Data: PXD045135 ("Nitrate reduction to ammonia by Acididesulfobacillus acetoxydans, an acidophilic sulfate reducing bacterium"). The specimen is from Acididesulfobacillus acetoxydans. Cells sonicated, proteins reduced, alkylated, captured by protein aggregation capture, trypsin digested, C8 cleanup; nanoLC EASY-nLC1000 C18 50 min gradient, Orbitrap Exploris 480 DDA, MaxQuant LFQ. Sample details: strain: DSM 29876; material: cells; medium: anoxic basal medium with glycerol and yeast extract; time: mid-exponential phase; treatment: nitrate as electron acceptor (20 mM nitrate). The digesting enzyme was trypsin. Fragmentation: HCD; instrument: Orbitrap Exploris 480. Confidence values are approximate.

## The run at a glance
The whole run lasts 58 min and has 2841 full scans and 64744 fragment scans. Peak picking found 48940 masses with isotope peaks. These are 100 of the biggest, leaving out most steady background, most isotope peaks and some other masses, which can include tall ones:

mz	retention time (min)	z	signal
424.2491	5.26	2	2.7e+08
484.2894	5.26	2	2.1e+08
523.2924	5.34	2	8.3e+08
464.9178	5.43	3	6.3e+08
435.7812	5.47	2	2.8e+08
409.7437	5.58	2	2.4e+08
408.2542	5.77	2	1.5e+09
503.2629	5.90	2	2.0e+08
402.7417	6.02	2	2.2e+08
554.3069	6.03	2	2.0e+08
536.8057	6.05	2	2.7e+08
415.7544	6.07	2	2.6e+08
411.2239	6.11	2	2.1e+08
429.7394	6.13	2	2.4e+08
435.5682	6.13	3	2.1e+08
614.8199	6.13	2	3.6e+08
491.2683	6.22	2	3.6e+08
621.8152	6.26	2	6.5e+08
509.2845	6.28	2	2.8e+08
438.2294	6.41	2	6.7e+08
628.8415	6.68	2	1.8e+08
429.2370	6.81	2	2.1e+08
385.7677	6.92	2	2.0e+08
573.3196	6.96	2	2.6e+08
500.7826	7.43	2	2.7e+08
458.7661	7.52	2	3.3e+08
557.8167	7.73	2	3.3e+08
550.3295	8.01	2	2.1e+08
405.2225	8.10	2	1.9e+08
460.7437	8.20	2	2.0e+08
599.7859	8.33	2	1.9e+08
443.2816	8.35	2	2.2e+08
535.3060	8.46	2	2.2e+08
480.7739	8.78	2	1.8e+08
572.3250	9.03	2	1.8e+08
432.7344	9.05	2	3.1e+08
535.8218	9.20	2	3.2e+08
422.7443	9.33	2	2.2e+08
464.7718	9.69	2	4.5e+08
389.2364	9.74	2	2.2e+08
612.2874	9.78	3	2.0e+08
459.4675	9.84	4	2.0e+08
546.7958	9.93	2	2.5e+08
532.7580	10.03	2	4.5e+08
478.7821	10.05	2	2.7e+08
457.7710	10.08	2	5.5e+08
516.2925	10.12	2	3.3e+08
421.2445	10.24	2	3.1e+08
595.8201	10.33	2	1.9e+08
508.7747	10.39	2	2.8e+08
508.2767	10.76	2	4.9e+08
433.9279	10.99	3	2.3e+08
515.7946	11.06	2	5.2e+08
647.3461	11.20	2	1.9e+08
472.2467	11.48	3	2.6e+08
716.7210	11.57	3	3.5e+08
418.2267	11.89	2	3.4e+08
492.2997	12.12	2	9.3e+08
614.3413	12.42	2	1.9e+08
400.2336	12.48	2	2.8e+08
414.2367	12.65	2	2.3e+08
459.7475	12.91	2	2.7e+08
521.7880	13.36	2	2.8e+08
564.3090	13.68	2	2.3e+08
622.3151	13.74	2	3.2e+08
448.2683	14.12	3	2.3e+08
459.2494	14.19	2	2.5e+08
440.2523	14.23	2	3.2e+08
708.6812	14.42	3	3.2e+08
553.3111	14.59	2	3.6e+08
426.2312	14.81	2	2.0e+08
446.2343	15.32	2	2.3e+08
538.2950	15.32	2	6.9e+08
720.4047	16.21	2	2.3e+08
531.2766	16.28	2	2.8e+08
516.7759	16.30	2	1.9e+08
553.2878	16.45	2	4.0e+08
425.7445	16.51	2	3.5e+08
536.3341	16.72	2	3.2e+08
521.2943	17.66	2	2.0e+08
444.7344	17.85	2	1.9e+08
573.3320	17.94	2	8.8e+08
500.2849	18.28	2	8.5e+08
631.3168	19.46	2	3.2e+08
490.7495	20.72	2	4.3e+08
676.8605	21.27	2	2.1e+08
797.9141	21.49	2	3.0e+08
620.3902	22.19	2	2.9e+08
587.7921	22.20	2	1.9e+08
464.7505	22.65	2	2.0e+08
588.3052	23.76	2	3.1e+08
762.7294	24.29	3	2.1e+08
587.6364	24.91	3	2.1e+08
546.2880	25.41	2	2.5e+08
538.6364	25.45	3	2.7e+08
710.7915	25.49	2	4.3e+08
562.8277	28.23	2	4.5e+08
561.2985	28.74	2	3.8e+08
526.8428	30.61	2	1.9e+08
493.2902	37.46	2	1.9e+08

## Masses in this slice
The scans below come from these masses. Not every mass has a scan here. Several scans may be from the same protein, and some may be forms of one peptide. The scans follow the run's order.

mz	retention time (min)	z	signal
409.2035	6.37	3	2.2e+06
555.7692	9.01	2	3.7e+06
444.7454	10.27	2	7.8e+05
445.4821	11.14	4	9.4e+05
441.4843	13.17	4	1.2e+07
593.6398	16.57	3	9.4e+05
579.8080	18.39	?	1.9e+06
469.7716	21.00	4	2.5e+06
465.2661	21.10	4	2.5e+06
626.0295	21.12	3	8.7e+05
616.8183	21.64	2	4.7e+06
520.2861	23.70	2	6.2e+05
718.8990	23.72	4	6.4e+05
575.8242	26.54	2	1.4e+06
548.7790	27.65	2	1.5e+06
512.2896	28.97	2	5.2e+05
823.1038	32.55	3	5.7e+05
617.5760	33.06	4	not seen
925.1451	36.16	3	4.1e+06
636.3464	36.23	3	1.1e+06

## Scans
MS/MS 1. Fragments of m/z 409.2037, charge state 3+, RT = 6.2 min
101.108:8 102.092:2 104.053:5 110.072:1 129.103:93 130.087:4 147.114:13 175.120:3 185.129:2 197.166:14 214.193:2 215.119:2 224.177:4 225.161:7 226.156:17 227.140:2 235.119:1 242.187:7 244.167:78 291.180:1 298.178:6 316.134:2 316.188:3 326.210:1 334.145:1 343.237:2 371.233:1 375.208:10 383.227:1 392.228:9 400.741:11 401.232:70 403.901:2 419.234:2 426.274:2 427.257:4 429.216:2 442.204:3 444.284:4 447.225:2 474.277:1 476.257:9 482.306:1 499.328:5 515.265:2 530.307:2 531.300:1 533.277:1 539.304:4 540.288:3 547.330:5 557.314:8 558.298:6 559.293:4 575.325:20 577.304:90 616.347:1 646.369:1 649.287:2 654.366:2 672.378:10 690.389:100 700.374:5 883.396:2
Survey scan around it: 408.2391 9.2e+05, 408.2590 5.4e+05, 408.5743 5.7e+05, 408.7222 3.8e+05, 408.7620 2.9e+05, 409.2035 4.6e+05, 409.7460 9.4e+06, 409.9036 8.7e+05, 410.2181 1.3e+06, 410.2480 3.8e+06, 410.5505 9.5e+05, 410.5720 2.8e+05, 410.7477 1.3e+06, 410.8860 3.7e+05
Plausible peptides:
1. VGSVPHPM(+15.99)EEK - 75%
Protein: Desulfoferrodoxin (DEACI_0924, A0A8S0WEM5), if the peptide is right
Fragment ions:
immonium K 101.108
immonium M 104.053
immonium H 110.072
a2 129.103
y1-NH3 130.087
y1 147.114
y7++ 442.204
b6-H2O 559.293
b6 577.304
y5 649.287
y7 883.396
Probable second peptide in the scan: KLTTMPK (2+, m/z 409.75): b2 242.187, y2 244.167, b3 343.237, y3 375.208, b4 444.284, y4 476.257, b5 575.325, b6 672.378, y6 690.389

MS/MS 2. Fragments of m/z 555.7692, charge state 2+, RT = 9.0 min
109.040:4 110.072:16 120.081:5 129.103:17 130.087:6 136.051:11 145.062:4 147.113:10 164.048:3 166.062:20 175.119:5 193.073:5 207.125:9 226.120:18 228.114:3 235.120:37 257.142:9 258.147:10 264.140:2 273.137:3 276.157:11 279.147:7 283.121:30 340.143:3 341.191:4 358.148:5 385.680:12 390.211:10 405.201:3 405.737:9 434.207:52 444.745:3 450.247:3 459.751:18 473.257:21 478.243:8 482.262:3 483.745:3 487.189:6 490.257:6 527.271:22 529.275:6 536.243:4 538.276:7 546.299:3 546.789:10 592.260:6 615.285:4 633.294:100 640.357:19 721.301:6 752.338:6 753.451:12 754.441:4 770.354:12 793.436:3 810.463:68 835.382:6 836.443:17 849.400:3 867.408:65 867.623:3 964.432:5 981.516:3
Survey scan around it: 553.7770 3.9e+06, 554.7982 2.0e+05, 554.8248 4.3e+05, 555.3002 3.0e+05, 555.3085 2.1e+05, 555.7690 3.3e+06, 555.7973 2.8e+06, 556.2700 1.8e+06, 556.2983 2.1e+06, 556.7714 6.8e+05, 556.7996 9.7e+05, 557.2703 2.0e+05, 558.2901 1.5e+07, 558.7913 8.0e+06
Plausible peptides:
1. GSVPHPMEEK - 99%
Protein: Desulfoferrodoxin (DEACI_0924, A0A8S0WEM5)
Fragment ions:
immonium H 110.072
y1-H2O 129.103
y1-NH3 130.087
b2 145.062
y1 147.113
internal-PH-CO 207.125
b3-H2O 226.120
internal-PH 235.120
y2-H2O 258.147
y2 276.157
b6-H2O++ 279.147
y6++ 385.680
y3 405.201
y7++ 434.207
a5 450.247
b5 478.243
y8++ 483.745
internal-PMEE 487.189
y4 536.243
internal-PHPME 592.260
y5-H2O 615.285
y5 633.294
internal-PHPMEE 721.301
y6-H2O 752.338
y6 770.354
b8 835.382
y7-H2O 849.400
y7 867.408
b9 964.432

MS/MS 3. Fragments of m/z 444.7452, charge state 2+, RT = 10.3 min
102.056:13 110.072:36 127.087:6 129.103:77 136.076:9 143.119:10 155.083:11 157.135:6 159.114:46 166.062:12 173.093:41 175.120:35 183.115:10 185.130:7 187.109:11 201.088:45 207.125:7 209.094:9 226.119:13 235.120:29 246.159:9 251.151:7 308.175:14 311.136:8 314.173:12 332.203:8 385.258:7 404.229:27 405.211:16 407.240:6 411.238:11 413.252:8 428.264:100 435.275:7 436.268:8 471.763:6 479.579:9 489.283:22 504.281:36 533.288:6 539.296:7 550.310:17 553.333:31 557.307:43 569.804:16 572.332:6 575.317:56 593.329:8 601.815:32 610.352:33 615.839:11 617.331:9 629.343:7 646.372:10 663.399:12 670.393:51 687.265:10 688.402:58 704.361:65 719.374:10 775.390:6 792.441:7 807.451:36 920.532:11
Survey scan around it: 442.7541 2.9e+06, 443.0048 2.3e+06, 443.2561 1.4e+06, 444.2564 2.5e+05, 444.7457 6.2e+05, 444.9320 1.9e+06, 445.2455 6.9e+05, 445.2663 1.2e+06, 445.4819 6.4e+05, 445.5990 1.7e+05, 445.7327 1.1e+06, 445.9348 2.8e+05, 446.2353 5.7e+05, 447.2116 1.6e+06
Plausible peptides:
1. AELAVTER - 98%
Protein: Superfamilies 1 and 2 helicase C-terminal domain protein (DEACI_1657, A0A8S0WN38)
Fragment ions:
immonium E 102.056
a2 173.093
y1 175.120
b2 201.088
b3 314.173
y3 405.211
y4 504.281
y5-H2O 557.307
y5 575.317
y6-H2O 670.393
y6 688.402
Probable second peptide in the scan: INKGLHIEPGVR (3+, m/z 444.93): b4 413.252, y4 428.264, b6 663.399, y7 807.451, y8 920.532

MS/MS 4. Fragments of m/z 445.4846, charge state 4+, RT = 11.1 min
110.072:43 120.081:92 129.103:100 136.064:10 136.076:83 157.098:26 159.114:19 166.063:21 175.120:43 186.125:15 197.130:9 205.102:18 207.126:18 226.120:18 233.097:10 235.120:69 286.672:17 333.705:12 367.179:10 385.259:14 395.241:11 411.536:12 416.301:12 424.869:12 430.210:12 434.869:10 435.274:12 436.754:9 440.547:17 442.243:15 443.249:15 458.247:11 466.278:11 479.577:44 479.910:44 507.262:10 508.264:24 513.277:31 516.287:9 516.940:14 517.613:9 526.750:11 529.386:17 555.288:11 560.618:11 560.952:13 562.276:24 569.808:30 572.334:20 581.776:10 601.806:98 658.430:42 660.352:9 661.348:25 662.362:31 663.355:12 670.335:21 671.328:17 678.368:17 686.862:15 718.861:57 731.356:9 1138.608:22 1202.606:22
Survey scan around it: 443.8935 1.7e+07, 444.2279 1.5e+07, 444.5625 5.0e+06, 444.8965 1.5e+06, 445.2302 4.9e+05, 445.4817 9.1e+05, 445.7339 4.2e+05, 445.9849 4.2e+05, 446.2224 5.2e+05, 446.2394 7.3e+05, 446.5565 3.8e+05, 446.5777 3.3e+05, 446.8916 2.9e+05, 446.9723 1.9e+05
Plausible peptides:
1. VGSVPHPM(+15.99)EEKHFIR - 99%
Protein: Desulfoferrodoxin (DEACI_0924, A0A8S0WEM5)
Fragment ions:
immonium H 110.072
immonium F 120.081
a2 129.103
b2 157.098
y1 175.120
internal-VP 197.130
internal-PH-CO 207.126
b3-H2O 226.120
internal-PH 235.120
y4++ 286.672
y3 435.274
y11+++ 479.577
y11+++ iso1 479.910
y14+++ 560.618
y14+++ iso1 560.952
y9-CH4SO++ 569.808
y4 572.334
y9++ 601.806
y10++ 670.335
y11-CH4SO++ 686.862
y11++ 718.861
y9-CH4SO 1138.608
y9 1202.606
Probable second peptide in the scan: NKYTYFASHAK (3+, m/z 443.89): y4 442.243, b4 507.262, y5 513.277, y6 660.352

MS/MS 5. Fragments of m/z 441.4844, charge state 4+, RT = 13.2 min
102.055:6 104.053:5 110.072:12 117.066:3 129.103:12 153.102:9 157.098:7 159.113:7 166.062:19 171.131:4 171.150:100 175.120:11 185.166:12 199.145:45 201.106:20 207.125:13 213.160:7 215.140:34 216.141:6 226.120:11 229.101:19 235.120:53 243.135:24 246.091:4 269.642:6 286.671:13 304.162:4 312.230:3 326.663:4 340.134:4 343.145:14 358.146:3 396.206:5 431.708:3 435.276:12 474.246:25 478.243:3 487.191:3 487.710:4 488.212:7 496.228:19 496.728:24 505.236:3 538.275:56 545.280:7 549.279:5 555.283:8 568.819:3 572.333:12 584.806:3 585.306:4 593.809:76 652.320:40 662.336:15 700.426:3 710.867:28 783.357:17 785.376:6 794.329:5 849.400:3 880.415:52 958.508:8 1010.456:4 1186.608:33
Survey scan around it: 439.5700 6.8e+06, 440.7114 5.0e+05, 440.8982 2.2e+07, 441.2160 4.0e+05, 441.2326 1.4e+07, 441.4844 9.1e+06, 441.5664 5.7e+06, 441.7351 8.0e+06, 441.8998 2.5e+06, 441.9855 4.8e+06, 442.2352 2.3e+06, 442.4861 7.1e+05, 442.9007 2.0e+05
Against scan 4, the neutral mass is about 16.00 Da lighter. The peaks in common include that scan's b2, y1, y3, y4 and y4++. Moved by the same mass, divided by the ion's charge: that scan's y9 to 1186.608, y9++ to 593.809, y10++ to 662.336, y11++ to 710.867, y11+++ to 474.246.
Plausible peptides:
1. VGSVPHPMEEKHFIR - 99%
Protein: Desulfoferrodoxin (DEACI_0924, A0A8S0WEM5)
Fragment ions:
immonium E 102.055
immonium M 104.053
immonium H 110.072
a2 129.103
b2 157.098
y1 175.120
b3-H2O 226.120
y4++ 286.671
internal-PME-H2O 340.134
internal-PME 358.146
y9+++ 396.206
y3 435.276
y11+++ 474.246
internal-PMEE 487.191
y8++ 545.280
y14+++ 555.283
y4 572.333
y9-H2O++ 584.806
y9-H2O++ iso1 585.306
y9++ 593.809
y10++ 662.336
y5 700.426
y11++ 710.867
y7 958.508
y9 1186.608
Probable second peptide in the scan: VVLEPMNPHER (3+, m/z 440.90): b2 199.145, y2 304.162, b3 312.230, y4 538.275, y5 652.320, y6 783.357, y7 880.415

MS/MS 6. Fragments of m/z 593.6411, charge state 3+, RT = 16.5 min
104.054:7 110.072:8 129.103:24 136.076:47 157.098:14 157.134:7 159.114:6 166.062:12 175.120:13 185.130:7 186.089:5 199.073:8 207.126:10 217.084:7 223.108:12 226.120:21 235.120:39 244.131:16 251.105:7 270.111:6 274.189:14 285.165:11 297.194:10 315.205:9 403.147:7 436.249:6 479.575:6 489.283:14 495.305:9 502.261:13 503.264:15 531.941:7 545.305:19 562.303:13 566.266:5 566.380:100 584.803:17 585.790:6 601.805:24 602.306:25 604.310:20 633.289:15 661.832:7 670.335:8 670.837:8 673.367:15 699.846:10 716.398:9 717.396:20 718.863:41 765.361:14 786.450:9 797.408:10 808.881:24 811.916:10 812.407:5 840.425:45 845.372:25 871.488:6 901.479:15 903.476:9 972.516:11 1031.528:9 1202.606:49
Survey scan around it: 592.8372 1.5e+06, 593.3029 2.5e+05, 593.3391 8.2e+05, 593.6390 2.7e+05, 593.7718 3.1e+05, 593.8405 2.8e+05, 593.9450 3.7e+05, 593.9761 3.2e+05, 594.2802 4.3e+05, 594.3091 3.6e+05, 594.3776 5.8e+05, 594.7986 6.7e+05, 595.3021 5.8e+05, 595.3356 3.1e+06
Same neutral mass as scan 4, at another charge, but 5 min later. Recurring here: that scan's b2, y1, y9, y9++, y10++ and y11++.
Plausible peptides:
1. VGSVPHPM(+15.99)EEKHFIR - 99%
Protein: Desulfoferrodoxin (DEACI_0924, A0A8S0WEM5)
Fragment ions:
immonium M 104.054
immonium H 110.072
a2 129.103
b2 157.098
y1 175.120
b3-H2O 226.120
b3 244.131
y9++ 601.805
y9++ iso1 602.306
y10++ 670.335
y10++ iso1 670.837
y11++ 718.863
y13++ 811.916
y14++ 840.425
y9 1202.606
Probable second peptide in the scan: YSMTEHQWIDGKER (3+, m/z 593.95): b2 251.105, y4 489.283, y5 604.310, y6 717.396, y7 903.476, y8 1031.528

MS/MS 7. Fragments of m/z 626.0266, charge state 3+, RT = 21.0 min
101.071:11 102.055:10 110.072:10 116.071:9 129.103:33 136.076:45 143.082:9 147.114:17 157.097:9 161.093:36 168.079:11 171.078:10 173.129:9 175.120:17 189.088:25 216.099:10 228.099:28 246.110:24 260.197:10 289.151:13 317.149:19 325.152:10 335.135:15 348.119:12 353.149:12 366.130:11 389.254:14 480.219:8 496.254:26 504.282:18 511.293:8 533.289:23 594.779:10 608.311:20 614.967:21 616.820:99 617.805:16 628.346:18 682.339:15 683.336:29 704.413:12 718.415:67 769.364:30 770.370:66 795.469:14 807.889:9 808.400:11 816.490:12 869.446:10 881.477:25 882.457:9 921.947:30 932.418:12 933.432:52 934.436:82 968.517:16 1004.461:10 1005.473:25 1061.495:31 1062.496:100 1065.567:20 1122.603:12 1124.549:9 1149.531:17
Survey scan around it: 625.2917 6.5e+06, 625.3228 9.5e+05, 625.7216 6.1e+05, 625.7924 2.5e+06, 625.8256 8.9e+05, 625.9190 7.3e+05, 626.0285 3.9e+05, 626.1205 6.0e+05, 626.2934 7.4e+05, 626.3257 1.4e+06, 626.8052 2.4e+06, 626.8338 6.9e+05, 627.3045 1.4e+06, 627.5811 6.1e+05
Plausible peptides:
1. EKHIPVVEQTDAGLLVK - 60%
Protein: Desulfoferrodoxin (DEACI_0924, A0A8S0WEM5), if the peptide is right
Fragment ions:
immonium Q 101.071
a1 102.055
immonium H 110.072
y1-H2O 129.103
y1 147.114
b6 704.413
y8 816.490

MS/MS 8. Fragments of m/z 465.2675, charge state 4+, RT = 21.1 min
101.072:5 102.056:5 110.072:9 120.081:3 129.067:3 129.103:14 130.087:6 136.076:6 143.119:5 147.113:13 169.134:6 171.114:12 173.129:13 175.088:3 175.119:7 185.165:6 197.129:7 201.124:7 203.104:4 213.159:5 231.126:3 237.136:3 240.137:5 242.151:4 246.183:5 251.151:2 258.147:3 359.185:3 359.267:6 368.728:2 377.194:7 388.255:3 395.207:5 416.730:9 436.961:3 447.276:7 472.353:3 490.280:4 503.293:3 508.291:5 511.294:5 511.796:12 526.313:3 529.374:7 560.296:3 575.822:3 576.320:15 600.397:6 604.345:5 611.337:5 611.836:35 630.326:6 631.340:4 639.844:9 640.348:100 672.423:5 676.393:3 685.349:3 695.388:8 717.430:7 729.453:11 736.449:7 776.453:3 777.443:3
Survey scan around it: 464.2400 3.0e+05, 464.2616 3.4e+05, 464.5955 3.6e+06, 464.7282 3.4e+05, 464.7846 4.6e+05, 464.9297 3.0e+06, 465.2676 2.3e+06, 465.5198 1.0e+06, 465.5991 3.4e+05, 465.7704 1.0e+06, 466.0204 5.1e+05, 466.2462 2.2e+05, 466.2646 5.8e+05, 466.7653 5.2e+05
Plausible peptides:
1. EKHIPVVEQT(-18.01)DAGLLVK - 40%
2. EKHIPVVEQTD(-18.01)AGLLVK - 25%
3. EKHIPVVE(-18.01)QTDAGLLVK - 20%
Protein: Desulfoferrodoxin (DEACI_0924, A0A8S0WEM5)
Fragment ions under the best match:
immonium Q 101.072
a1 102.056
immonium H 110.072
y1-H2O 129.103
y1-NH3 130.087
y1 147.113
b2-H2O 240.137
y2 246.183
b2 258.147
y3 359.267
b3-H2O 377.194
b3 395.207
y4 472.353
b4-H2O 490.280
b4 508.291
y5 529.374
b13-NH3++ 685.349

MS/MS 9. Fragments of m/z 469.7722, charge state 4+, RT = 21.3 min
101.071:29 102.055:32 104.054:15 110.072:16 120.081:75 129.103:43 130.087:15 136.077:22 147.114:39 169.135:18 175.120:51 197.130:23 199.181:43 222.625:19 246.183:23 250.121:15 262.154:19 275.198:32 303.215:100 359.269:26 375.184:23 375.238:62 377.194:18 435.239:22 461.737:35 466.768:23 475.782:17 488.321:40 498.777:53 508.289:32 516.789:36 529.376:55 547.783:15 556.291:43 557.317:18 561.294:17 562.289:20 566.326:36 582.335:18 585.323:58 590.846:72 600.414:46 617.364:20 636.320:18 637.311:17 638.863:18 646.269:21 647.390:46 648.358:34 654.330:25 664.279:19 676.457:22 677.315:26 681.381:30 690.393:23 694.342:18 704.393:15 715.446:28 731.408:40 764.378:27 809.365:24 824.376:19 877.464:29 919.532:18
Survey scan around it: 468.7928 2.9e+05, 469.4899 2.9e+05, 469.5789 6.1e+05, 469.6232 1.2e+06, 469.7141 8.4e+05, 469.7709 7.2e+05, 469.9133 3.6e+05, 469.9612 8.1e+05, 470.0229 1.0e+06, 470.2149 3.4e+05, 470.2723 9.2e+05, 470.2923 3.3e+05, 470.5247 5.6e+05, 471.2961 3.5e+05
Plausible peptides:
1. EKHIPVVEQTDAGLLVK - 99%
Protein: Desulfoferrodoxin (DEACI_0924, A0A8S0WEM5)
Fragment ions:
immonium Q 101.071
a1 102.055
immonium H 110.072
y1-H2O 129.103
y1-NH3 130.087
y1 147.114
y2 246.183
y3 359.269
b3-H2O 377.194
b8++ 466.768
b4 508.289
y5 529.376
y6 600.414
b13-NH3++ 694.342
y7 715.446
Probable second peptide in the scan: IIRPPVNEIISR (3+, m/z 469.62): y1 175.120, y2 262.154, y3 375.238, y4 488.321, y5 617.364, b6 676.457, y6 731.408

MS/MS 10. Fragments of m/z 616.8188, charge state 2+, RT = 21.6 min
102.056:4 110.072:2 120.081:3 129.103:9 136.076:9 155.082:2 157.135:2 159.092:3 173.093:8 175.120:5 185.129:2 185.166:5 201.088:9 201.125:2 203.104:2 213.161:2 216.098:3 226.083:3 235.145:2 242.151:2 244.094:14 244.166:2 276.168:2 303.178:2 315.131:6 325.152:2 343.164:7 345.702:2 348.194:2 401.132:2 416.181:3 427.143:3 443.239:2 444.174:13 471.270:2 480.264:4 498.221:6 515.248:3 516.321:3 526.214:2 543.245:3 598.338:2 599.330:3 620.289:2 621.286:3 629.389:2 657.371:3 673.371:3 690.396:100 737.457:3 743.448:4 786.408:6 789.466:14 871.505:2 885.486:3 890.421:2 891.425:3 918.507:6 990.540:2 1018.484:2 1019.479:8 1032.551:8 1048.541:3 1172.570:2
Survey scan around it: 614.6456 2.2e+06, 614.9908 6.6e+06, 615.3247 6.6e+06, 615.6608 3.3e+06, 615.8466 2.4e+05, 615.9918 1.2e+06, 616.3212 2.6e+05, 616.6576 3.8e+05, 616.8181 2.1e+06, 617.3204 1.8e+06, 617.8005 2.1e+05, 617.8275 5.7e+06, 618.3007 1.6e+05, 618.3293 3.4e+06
Plausible peptides:
1. AENEVPIGFTR - 99%
Protein: 4Fe-4S ferredoxin-type, iron-sulphur binding domain protein (DEACI_1012, A0A8S0W772)
Fragment ions:
immonium E 102.056
immonium F 120.081
a2 173.093
y1 175.120
b2 201.088
internal-EN-CO 216.098
internal-EN-H2O 226.083
internal-EN 244.094
y2 276.168
b3 315.131
internal-NEV-H2O 325.152
internal-NEV 343.164
y6++ 345.702
a4 416.181
b4-NH3 427.143
b4 444.174
a5 515.248
b5-NH3 526.214
b5 543.245
y6-NH3 673.371
y6 690.396
y7 789.466
y8 918.507
y9 1032.551
Probable second peptide in the scan: ALYVETIGNPR (2+, m/z 616.84): b2 185.129, b3 348.194, y4 443.239, y6 657.371, y8 885.486, y9 1048.541

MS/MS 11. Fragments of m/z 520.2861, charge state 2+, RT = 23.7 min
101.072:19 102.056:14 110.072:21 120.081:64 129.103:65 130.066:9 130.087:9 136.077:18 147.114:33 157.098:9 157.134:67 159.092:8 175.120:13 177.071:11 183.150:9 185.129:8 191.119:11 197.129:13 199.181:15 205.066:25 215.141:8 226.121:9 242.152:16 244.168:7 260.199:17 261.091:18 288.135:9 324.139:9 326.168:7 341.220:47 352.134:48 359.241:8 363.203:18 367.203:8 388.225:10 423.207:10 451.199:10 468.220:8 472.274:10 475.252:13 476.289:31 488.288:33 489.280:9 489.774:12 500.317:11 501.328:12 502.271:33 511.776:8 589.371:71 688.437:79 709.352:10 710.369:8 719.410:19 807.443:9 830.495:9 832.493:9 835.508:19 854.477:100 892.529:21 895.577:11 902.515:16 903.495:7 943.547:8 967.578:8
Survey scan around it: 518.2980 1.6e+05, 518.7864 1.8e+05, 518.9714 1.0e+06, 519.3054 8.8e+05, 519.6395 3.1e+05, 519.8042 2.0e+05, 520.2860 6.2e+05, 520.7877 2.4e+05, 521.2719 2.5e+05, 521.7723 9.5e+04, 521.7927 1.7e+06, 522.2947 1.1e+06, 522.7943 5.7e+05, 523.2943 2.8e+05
Plausible peptides:
1. M(+15.99)GFVIITSR - 99%
Protein: 4Fe-4S ferredoxin-type, iron-sulphur binding domain protein (DEACI_1012, A0A8S0W772)
Fragment ions:
immonium F 120.081
y1 175.120
a2 177.071
b2 205.066
b3-CH4SO 288.135
a3 324.139
b3 352.134
y3 363.203
a4 423.207
b4 451.199
y4 476.289
precursor-CH4SO++ 488.288
precursor-NH3++ 511.776
y5 589.371
y6 688.437
y7 835.508
y8 892.529

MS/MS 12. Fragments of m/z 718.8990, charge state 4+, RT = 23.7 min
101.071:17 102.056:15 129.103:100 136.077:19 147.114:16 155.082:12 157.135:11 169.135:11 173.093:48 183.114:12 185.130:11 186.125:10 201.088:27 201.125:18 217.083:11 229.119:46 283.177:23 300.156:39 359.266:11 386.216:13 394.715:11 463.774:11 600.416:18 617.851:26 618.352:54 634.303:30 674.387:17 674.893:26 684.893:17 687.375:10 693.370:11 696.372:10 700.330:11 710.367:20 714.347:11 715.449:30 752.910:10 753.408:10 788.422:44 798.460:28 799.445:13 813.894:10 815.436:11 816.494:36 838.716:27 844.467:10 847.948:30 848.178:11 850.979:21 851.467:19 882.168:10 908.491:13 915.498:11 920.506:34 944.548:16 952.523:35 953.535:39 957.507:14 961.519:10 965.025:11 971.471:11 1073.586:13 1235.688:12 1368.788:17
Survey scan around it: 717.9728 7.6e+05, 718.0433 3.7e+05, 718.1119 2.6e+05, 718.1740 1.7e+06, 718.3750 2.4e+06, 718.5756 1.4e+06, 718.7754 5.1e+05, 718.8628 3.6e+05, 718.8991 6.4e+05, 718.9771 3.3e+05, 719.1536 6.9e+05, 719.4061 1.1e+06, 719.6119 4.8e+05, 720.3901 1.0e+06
Against scan 9, the neutral mass is about 996.51 Da heavier. The peaks in common include scan 9's y1, y3, y6 and y7. Moved by the same mass, divided by the ion's charge: scan 9's b8++ to 965.025 (b18++ here).
Plausible peptides:
1. LDALAQEGAKEKHIPVVEQTDAGLLVK - 90%
Protein: Desulfoferrodoxin (DEACI_0924, A0A8S0WEM5)
Fragment ions:
immonium Q 101.071
immonium E 102.056
y1-H2O 129.103
y1 147.114
a2 201.125
b2 229.119
b3 300.156
y3 359.266
y9-H2O++ 463.774
y6 600.416
y13++ 684.893
b13-H2O++ 687.375
b13++ 696.372
y7 715.449
b14++ 752.910
b14++ iso1 753.408
y8-NH3 799.445
y8 816.494
b16++ 850.979
y25+++ 882.168
y26+++ 920.506
y9 944.548
b18++ 965.025
y10 1073.586
y13 1368.788

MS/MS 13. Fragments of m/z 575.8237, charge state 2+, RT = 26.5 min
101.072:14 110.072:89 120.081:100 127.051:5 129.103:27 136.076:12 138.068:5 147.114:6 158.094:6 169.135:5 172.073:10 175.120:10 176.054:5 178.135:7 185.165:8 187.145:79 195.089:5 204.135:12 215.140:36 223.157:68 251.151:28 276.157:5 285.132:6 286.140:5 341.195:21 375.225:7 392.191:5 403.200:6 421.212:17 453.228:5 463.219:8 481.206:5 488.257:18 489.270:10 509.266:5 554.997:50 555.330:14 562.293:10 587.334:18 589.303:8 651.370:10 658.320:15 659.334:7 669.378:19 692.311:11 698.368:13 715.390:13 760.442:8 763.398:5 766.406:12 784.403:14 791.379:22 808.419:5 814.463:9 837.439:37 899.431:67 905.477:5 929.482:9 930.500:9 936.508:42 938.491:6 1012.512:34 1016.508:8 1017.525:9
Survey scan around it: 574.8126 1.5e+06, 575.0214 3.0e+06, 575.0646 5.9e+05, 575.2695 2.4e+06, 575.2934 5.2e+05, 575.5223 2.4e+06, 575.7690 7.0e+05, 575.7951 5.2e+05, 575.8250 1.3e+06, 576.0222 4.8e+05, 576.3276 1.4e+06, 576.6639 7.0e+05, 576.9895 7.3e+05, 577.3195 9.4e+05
Plausible peptides:
1. TLVADYLVEK - 99%
Protein: Superfamilies 1 and 2 helicase C-terminal domain protein (DEACI_1657, A0A8S0WN38)
Fragment ions:
y1-H2O 129.103
immonium Y 136.076
y1 147.114
a2 187.145
b2 215.140
y2 276.157
internal-VAD 286.140
y3 375.225
internal-ADYL 463.219
y5 651.370
y6 766.406
y7 837.439
y8 936.508

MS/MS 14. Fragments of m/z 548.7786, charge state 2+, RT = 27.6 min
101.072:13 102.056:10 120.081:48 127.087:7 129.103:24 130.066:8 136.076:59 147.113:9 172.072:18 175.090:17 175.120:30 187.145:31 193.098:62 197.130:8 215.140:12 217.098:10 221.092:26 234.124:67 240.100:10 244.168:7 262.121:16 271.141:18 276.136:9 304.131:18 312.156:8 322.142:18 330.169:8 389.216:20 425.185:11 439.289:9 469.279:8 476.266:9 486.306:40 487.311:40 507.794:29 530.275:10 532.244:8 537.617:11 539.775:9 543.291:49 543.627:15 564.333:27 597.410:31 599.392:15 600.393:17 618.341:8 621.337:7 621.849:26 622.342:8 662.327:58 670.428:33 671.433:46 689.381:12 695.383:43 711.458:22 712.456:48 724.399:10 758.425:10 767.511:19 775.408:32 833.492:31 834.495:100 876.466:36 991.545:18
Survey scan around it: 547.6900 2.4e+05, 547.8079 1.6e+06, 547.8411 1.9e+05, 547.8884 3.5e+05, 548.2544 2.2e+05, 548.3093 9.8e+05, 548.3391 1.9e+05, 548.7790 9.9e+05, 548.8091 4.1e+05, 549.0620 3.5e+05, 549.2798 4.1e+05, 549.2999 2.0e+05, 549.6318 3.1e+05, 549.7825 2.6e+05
Plausible peptides:
1. GYTLDPFQR - 98%
Protein: Superfamilies 1 and 2 helicase C-terminal domain protein (DEACI_1657, A0A8S0WN38)
Fragment ions:
immonium Q 101.072
immonium F 120.081
immonium Y 136.076
y1 175.120
a2 193.098
b2 221.092
b3-H2O 304.131
internal-TLD-H2O 312.156
b3 322.142
internal-TLD 330.169
y4-NH3 530.275
b5-H2O 532.244
precursor-H2O++ 539.775
y5 662.327
y6 775.408
y7 876.466
Probable second peptide in the scan: NFYALPITR (2+, m/z 547.81): b2 262.121, b3 425.185, y4 486.306, y5 599.392, y6 670.428, y7 833.492

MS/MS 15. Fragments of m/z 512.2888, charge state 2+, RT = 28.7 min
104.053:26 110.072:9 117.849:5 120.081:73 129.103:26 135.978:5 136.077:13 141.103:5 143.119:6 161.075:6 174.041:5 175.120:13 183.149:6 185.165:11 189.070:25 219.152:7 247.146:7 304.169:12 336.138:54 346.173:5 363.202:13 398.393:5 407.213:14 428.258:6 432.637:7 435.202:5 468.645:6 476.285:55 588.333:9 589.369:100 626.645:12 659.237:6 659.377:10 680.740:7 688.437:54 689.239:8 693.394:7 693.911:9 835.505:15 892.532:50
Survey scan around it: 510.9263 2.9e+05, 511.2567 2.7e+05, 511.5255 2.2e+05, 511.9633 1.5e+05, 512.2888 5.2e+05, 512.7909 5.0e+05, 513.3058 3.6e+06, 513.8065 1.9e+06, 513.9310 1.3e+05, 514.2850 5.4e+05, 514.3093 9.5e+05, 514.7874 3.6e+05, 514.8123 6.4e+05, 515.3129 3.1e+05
Against scan 11, the neutral mass is about 15.99 Da lighter. Recurring here: that scan's y1, y3, y4, y5, y6, y7 and y8. Moved by the same mass: that scan's b2 to 189.070, b3 to 336.138, b4 to 435.202.
Plausible peptides:
1. MGFVIITSR - 99%
Protein: 4Fe-4S ferredoxin-type, iron-sulphur binding domain protein (DEACI_1012, A0A8S0W772)
Fragment ions:
immonium M 104.053
immonium F 120.081
a2 161.075
y1 175.120
b2 189.070
internal-FV-CO 219.152
internal-FV 247.146
internal-GFV 304.169
b3 336.138
y3-NH3 346.173
y3 363.202
a4 407.213
b4 435.202
y4 476.285
y5 589.369
y6 688.437
y7 835.505
y8 892.532

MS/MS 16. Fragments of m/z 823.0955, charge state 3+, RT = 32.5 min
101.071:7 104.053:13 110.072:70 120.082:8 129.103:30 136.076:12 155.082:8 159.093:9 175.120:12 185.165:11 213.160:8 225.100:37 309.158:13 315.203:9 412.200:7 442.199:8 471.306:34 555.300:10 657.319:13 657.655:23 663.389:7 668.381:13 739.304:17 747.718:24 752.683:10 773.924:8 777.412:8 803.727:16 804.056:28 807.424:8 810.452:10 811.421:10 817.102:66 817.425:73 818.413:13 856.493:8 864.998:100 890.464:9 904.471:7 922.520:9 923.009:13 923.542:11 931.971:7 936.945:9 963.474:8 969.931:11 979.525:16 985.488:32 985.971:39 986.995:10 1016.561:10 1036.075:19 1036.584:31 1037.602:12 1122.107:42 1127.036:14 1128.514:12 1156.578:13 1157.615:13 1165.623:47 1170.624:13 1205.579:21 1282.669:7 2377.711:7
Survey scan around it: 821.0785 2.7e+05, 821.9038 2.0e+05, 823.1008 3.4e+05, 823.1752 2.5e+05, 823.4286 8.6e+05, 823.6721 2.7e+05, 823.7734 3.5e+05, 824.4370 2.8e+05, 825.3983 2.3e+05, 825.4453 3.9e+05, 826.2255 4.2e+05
Plausible peptides:
1. HSGDLNDPESVVSKLLNRYPAR - 90%
Protein: 4Fe-4S ferredoxin-type, iron-sulphur binding domain protein (DEACI_1012, A0A8S0W772)
Fragment ions:
immonium H 110.072
immonium Y 136.076
y1 175.120
b2 225.100
internal-VSK 315.203
b7 739.304
y21+++ 777.412
precursor-H2O+++ 817.102
precursor-NH3+++ 817.425
y15-NH3++ 856.493
y15++ 864.998
y16++ 922.520
y17++ 979.525
y18++ 1036.075
y18++ iso1 1036.584
y20++ 1122.107
y21++ 1165.623

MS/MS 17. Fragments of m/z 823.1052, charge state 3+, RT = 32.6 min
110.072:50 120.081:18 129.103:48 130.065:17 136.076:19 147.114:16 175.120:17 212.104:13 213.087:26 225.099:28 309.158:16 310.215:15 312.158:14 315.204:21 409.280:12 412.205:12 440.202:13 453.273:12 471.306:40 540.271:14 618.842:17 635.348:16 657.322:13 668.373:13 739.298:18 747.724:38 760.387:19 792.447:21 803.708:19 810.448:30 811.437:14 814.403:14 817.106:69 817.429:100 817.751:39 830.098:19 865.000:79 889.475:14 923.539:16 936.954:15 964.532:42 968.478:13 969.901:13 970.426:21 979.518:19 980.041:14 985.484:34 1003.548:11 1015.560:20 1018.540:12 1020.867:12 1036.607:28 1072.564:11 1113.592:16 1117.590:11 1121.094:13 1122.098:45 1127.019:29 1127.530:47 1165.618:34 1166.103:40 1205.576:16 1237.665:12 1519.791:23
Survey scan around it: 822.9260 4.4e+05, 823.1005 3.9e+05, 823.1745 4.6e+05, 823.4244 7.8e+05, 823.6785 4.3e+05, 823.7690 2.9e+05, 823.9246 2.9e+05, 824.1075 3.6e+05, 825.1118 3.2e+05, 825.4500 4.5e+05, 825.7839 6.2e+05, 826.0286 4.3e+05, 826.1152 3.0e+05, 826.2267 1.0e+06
Same precursor as scan 16 and at about the same time. The peaks in common include scan 16's b2, b7, y1, y15++, y17++, y20++ and y21++.
Plausible peptides:
1. HSGDLNDPESVVSKLLNRYPAR - 60%
Protein: 4Fe-4S ferredoxin-type, iron-sulphur binding domain protein (DEACI_1012, A0A8S0W772), if the peptide is right
Fragment ions:
immonium H 110.072
immonium Y 136.076
y1 175.120
b2 225.099
internal-VSK 315.204
b7 739.298
precursor-H2O+++ 817.106
precursor-NH3+++ 817.429
y15++ 865.000
y17++ 979.518
y20-NH3++ 1113.592
y20++ 1122.098
y21++ 1165.618

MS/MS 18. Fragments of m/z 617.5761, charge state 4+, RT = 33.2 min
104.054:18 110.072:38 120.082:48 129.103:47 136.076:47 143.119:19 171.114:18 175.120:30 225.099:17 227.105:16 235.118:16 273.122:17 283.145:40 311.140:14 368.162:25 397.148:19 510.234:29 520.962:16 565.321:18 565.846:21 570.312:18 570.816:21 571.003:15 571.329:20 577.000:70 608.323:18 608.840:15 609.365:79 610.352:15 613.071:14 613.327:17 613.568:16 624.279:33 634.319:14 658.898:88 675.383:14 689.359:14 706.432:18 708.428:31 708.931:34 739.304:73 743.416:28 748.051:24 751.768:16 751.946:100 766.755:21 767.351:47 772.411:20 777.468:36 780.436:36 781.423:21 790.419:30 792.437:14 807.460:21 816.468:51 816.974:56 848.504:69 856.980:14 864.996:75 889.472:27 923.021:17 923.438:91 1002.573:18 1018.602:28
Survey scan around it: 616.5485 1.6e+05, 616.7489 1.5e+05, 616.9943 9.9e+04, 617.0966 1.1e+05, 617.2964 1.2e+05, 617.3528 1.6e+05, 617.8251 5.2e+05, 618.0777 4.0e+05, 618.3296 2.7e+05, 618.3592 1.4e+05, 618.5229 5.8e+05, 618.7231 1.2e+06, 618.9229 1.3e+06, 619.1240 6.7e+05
The same neutral mass as scan 16, in a different charge state. The peaks in common include that scan's b2, b7, y1 and y15++.
Plausible peptides:
1. HSGDLNDPESVVSKLLNRYPAR - 99%
Protein: 4Fe-4S ferredoxin-type, iron-sulphur binding domain protein (DEACI_1012, A0A8S0W772)
Fragment ions:
immonium H 110.072
immonium Y 136.076
y1 175.120
b2 225.099
internal-PE 227.105
b4 397.148
b5 510.234
y9++ 565.846
y15+++ 577.000
y10++ 609.365
precursor-H2O++++ 613.071
precursor-H2O++++ iso1 613.327
b6 624.279
y11++ 658.898
y12++ 708.428
y12++ iso1 708.931
b7 739.304
y13++ 751.946
y14-H2O++ 807.460
y14++ 816.468
y14++ iso1 816.974
y15++ 864.996
Probable second peptide in the scan: TNGLAATLAFVR (2+, m/z 617.35): b3 273.122, y6 706.432, y7 777.468, y8 848.504

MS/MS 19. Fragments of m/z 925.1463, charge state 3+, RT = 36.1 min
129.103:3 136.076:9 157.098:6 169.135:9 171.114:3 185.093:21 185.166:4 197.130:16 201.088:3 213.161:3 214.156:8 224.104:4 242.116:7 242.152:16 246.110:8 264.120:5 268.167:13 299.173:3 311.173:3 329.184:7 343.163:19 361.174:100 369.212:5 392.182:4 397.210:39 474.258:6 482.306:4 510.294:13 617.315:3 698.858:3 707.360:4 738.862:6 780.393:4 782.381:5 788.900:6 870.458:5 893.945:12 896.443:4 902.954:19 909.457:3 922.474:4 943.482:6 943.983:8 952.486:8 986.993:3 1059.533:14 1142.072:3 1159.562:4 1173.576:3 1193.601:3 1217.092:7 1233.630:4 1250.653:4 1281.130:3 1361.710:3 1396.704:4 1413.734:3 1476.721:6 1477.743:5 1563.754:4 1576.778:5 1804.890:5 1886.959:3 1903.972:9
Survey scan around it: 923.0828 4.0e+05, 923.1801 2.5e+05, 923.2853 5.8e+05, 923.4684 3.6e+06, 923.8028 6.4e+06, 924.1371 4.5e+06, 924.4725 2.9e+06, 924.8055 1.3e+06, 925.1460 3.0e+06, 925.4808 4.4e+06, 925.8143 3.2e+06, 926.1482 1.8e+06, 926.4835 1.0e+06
Plausible peptides:
1. QLSPDAGTRPNIYYIDVPVAEIPSGT - 90%
Protein: 4Fe-4S ferredoxin-type, iron-sulphur binding domain protein (DEACI_1012, A0A8S0W772)
Fragment ions:
immonium Y 136.076
internal-SP-CO 157.098
internal-VP-CO 169.135
internal-VA 171.114
internal-SP 185.093
internal-VP 197.130
internal-AE 201.088
a2 214.156
internal-PSG-H2O 224.104
internal-PSG 242.116
b2 242.152
y3-H2O 246.110
y3 264.120
internal-PVA 268.167
b3-H2O 311.173
b3 329.184
y4-H2O 343.163
y4 361.174
internal-YID 392.182
internal-PVAE 397.210
y5 474.258
internal-PVAEI 510.294
b12-NH3++ 617.315
b13-NH3++ 698.858
b13++ 707.360
b14-NH3++ 780.393
b14++ 788.900
y9 870.458
b16-H2O++ 893.945
b16++ 902.954
b9-NH3 909.457
b17-H2O++ 943.482
b17-NH3++ 943.983
b17++ 952.486
b21-NH3++ 1142.072
b12-NH3 1233.630
b12 1250.653
b13-NH3 1396.704
b13 1413.734
b14 1576.778
b16 1804.890
b17-NH3 1886.959
b17 1903.972

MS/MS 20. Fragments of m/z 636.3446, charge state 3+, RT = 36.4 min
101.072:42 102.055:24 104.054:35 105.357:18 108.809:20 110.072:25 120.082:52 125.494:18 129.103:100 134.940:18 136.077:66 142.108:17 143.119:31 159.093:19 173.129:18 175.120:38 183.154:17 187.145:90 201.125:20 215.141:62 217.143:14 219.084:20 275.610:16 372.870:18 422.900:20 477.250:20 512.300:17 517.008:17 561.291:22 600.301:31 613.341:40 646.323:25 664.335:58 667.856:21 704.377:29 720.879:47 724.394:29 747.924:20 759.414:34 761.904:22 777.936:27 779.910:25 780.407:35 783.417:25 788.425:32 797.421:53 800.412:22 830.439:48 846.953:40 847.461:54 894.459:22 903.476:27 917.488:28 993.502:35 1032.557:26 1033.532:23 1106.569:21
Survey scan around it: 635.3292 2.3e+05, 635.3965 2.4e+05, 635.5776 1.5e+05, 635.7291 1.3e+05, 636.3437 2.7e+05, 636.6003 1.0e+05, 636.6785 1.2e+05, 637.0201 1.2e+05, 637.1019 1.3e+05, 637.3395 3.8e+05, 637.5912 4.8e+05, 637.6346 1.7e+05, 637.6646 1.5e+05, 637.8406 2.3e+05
Compared with scan 13, the neutral mass is about 756.38 Da heavier. The peaks in common include scan 13's b2. Moved by the same mass: scan 13's y1 to 903.476 (y8 here), y2 to 1032.557 (y9 here).
Plausible peptides:
1. TLVADYLVEKALETGER - 90%
Protein: Superfamilies 1 and 2 helicase C-terminal domain protein (DEACI_1657, A0A8S0WN38)
Fragment ions:
immonium E 102.055
immonium Y 136.077
y1 175.120
a2 187.145
b2 215.141
y12++ 704.377
y13++ 761.904
y14-H2O++ 788.425
y14++ 797.421
y15++ 846.953
y15++ iso1 847.461
y8 903.476
y9 1032.557

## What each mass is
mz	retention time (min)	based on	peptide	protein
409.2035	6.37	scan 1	VGSVPHPM(+15.99)EEK (uncertain)	Desulfoferrodoxin (A0A8S0WEM5), if the peptide is right
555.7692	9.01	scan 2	GSVPHPMEEK	Desulfoferrodoxin (A0A8S0WEM5)
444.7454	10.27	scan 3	AELAVTER	Superfamilies 1 and 2 helicase C-terminal domain protein (A0A8S0WN38)
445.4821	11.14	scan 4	VGSVPHPM(+15.99)EEKHFIR	Desulfoferrodoxin (A0A8S0WEM5)
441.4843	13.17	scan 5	VGSVPHPMEEKHFIR	Desulfoferrodoxin (A0A8S0WEM5)
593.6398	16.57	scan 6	VGSVPHPM(+15.99)EEKHFIR	Desulfoferrodoxin (A0A8S0WEM5)
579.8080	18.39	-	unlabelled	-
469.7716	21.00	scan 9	EKHIPVVEQTDAGLLVK	Desulfoferrodoxin (A0A8S0WEM5)
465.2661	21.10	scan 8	EKHIPVVEQT(-18.01)DAGLLVK (site uncertain)	Desulfoferrodoxin (A0A8S0WEM5)
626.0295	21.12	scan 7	EKHIPVVEQTDAGLLVK (uncertain)	Desulfoferrodoxin (A0A8S0WEM5), if the peptide is right
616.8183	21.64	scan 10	AENEVPIGFTR	4Fe-4S ferredoxin-type, iron-sulphur binding domain protein (A0A8S0W772)
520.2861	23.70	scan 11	M(+15.99)GFVIITSR	4Fe-4S ferredoxin-type, iron-sulphur binding domain protein (A0A8S0W772)
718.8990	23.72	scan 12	LDALAQEGAKEKHIPVVEQTDAGLLVK	Desulfoferrodoxin (A0A8S0WEM5)
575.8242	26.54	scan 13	TLVADYLVEK	Superfamilies 1 and 2 helicase C-terminal domain protein (A0A8S0WN38)
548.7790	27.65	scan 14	GYTLDPFQR	Superfamilies 1 and 2 helicase C-terminal domain protein (A0A8S0WN38)
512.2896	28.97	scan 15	MGFVIITSR	4Fe-4S ferredoxin-type, iron-sulphur binding domain protein (A0A8S0W772)
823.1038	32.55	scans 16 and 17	HSGDLNDPESVVSKLLNRYPAR	4Fe-4S ferredoxin-type, iron-sulphur binding domain protein (A0A8S0W772)
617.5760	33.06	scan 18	HSGDLNDPESVVSKLLNRYPAR	4Fe-4S ferredoxin-type, iron-sulphur binding domain protein (A0A8S0W772)
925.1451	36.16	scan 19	QLSPDAGTRPNIYYIDVPVAEIPSGT	4Fe-4S ferredoxin-type, iron-sulphur binding domain protein (A0A8S0W772)
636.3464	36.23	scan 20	TLVADYLVEKALETGER	Superfamilies 1 and 2 helicase C-terminal domain protein (A0A8S0WN38)

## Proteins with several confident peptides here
- Scans 2, 4, 5, 6, 8, 9 and 12: 4 peptides of Desulfoferrodoxin (DEACI_0924, A0A8S0WEM5). These scans cover residues 37-78 of its 126 residues. Scans 1 and 7 may belong here too.
- Scans 3, 13, 14 and 20: 4 peptides of Superfamilies 1 and 2 helicase C-terminal domain protein (DEACI_1657, A0A8S0WN38). These scans cover residues 8-16, 39-55 and 458-465 of its 750 residues.
- Scans 10, 11, 15, 16, 18 and 19: 4 peptides of 4Fe-4S ferredoxin-type, iron-sulphur binding domain protein (DEACI_1012, A0A8S0W772). These scans cover residues 5-13, 26-36 and 144-191 of its 191 residues. Scan 17 may belong here too.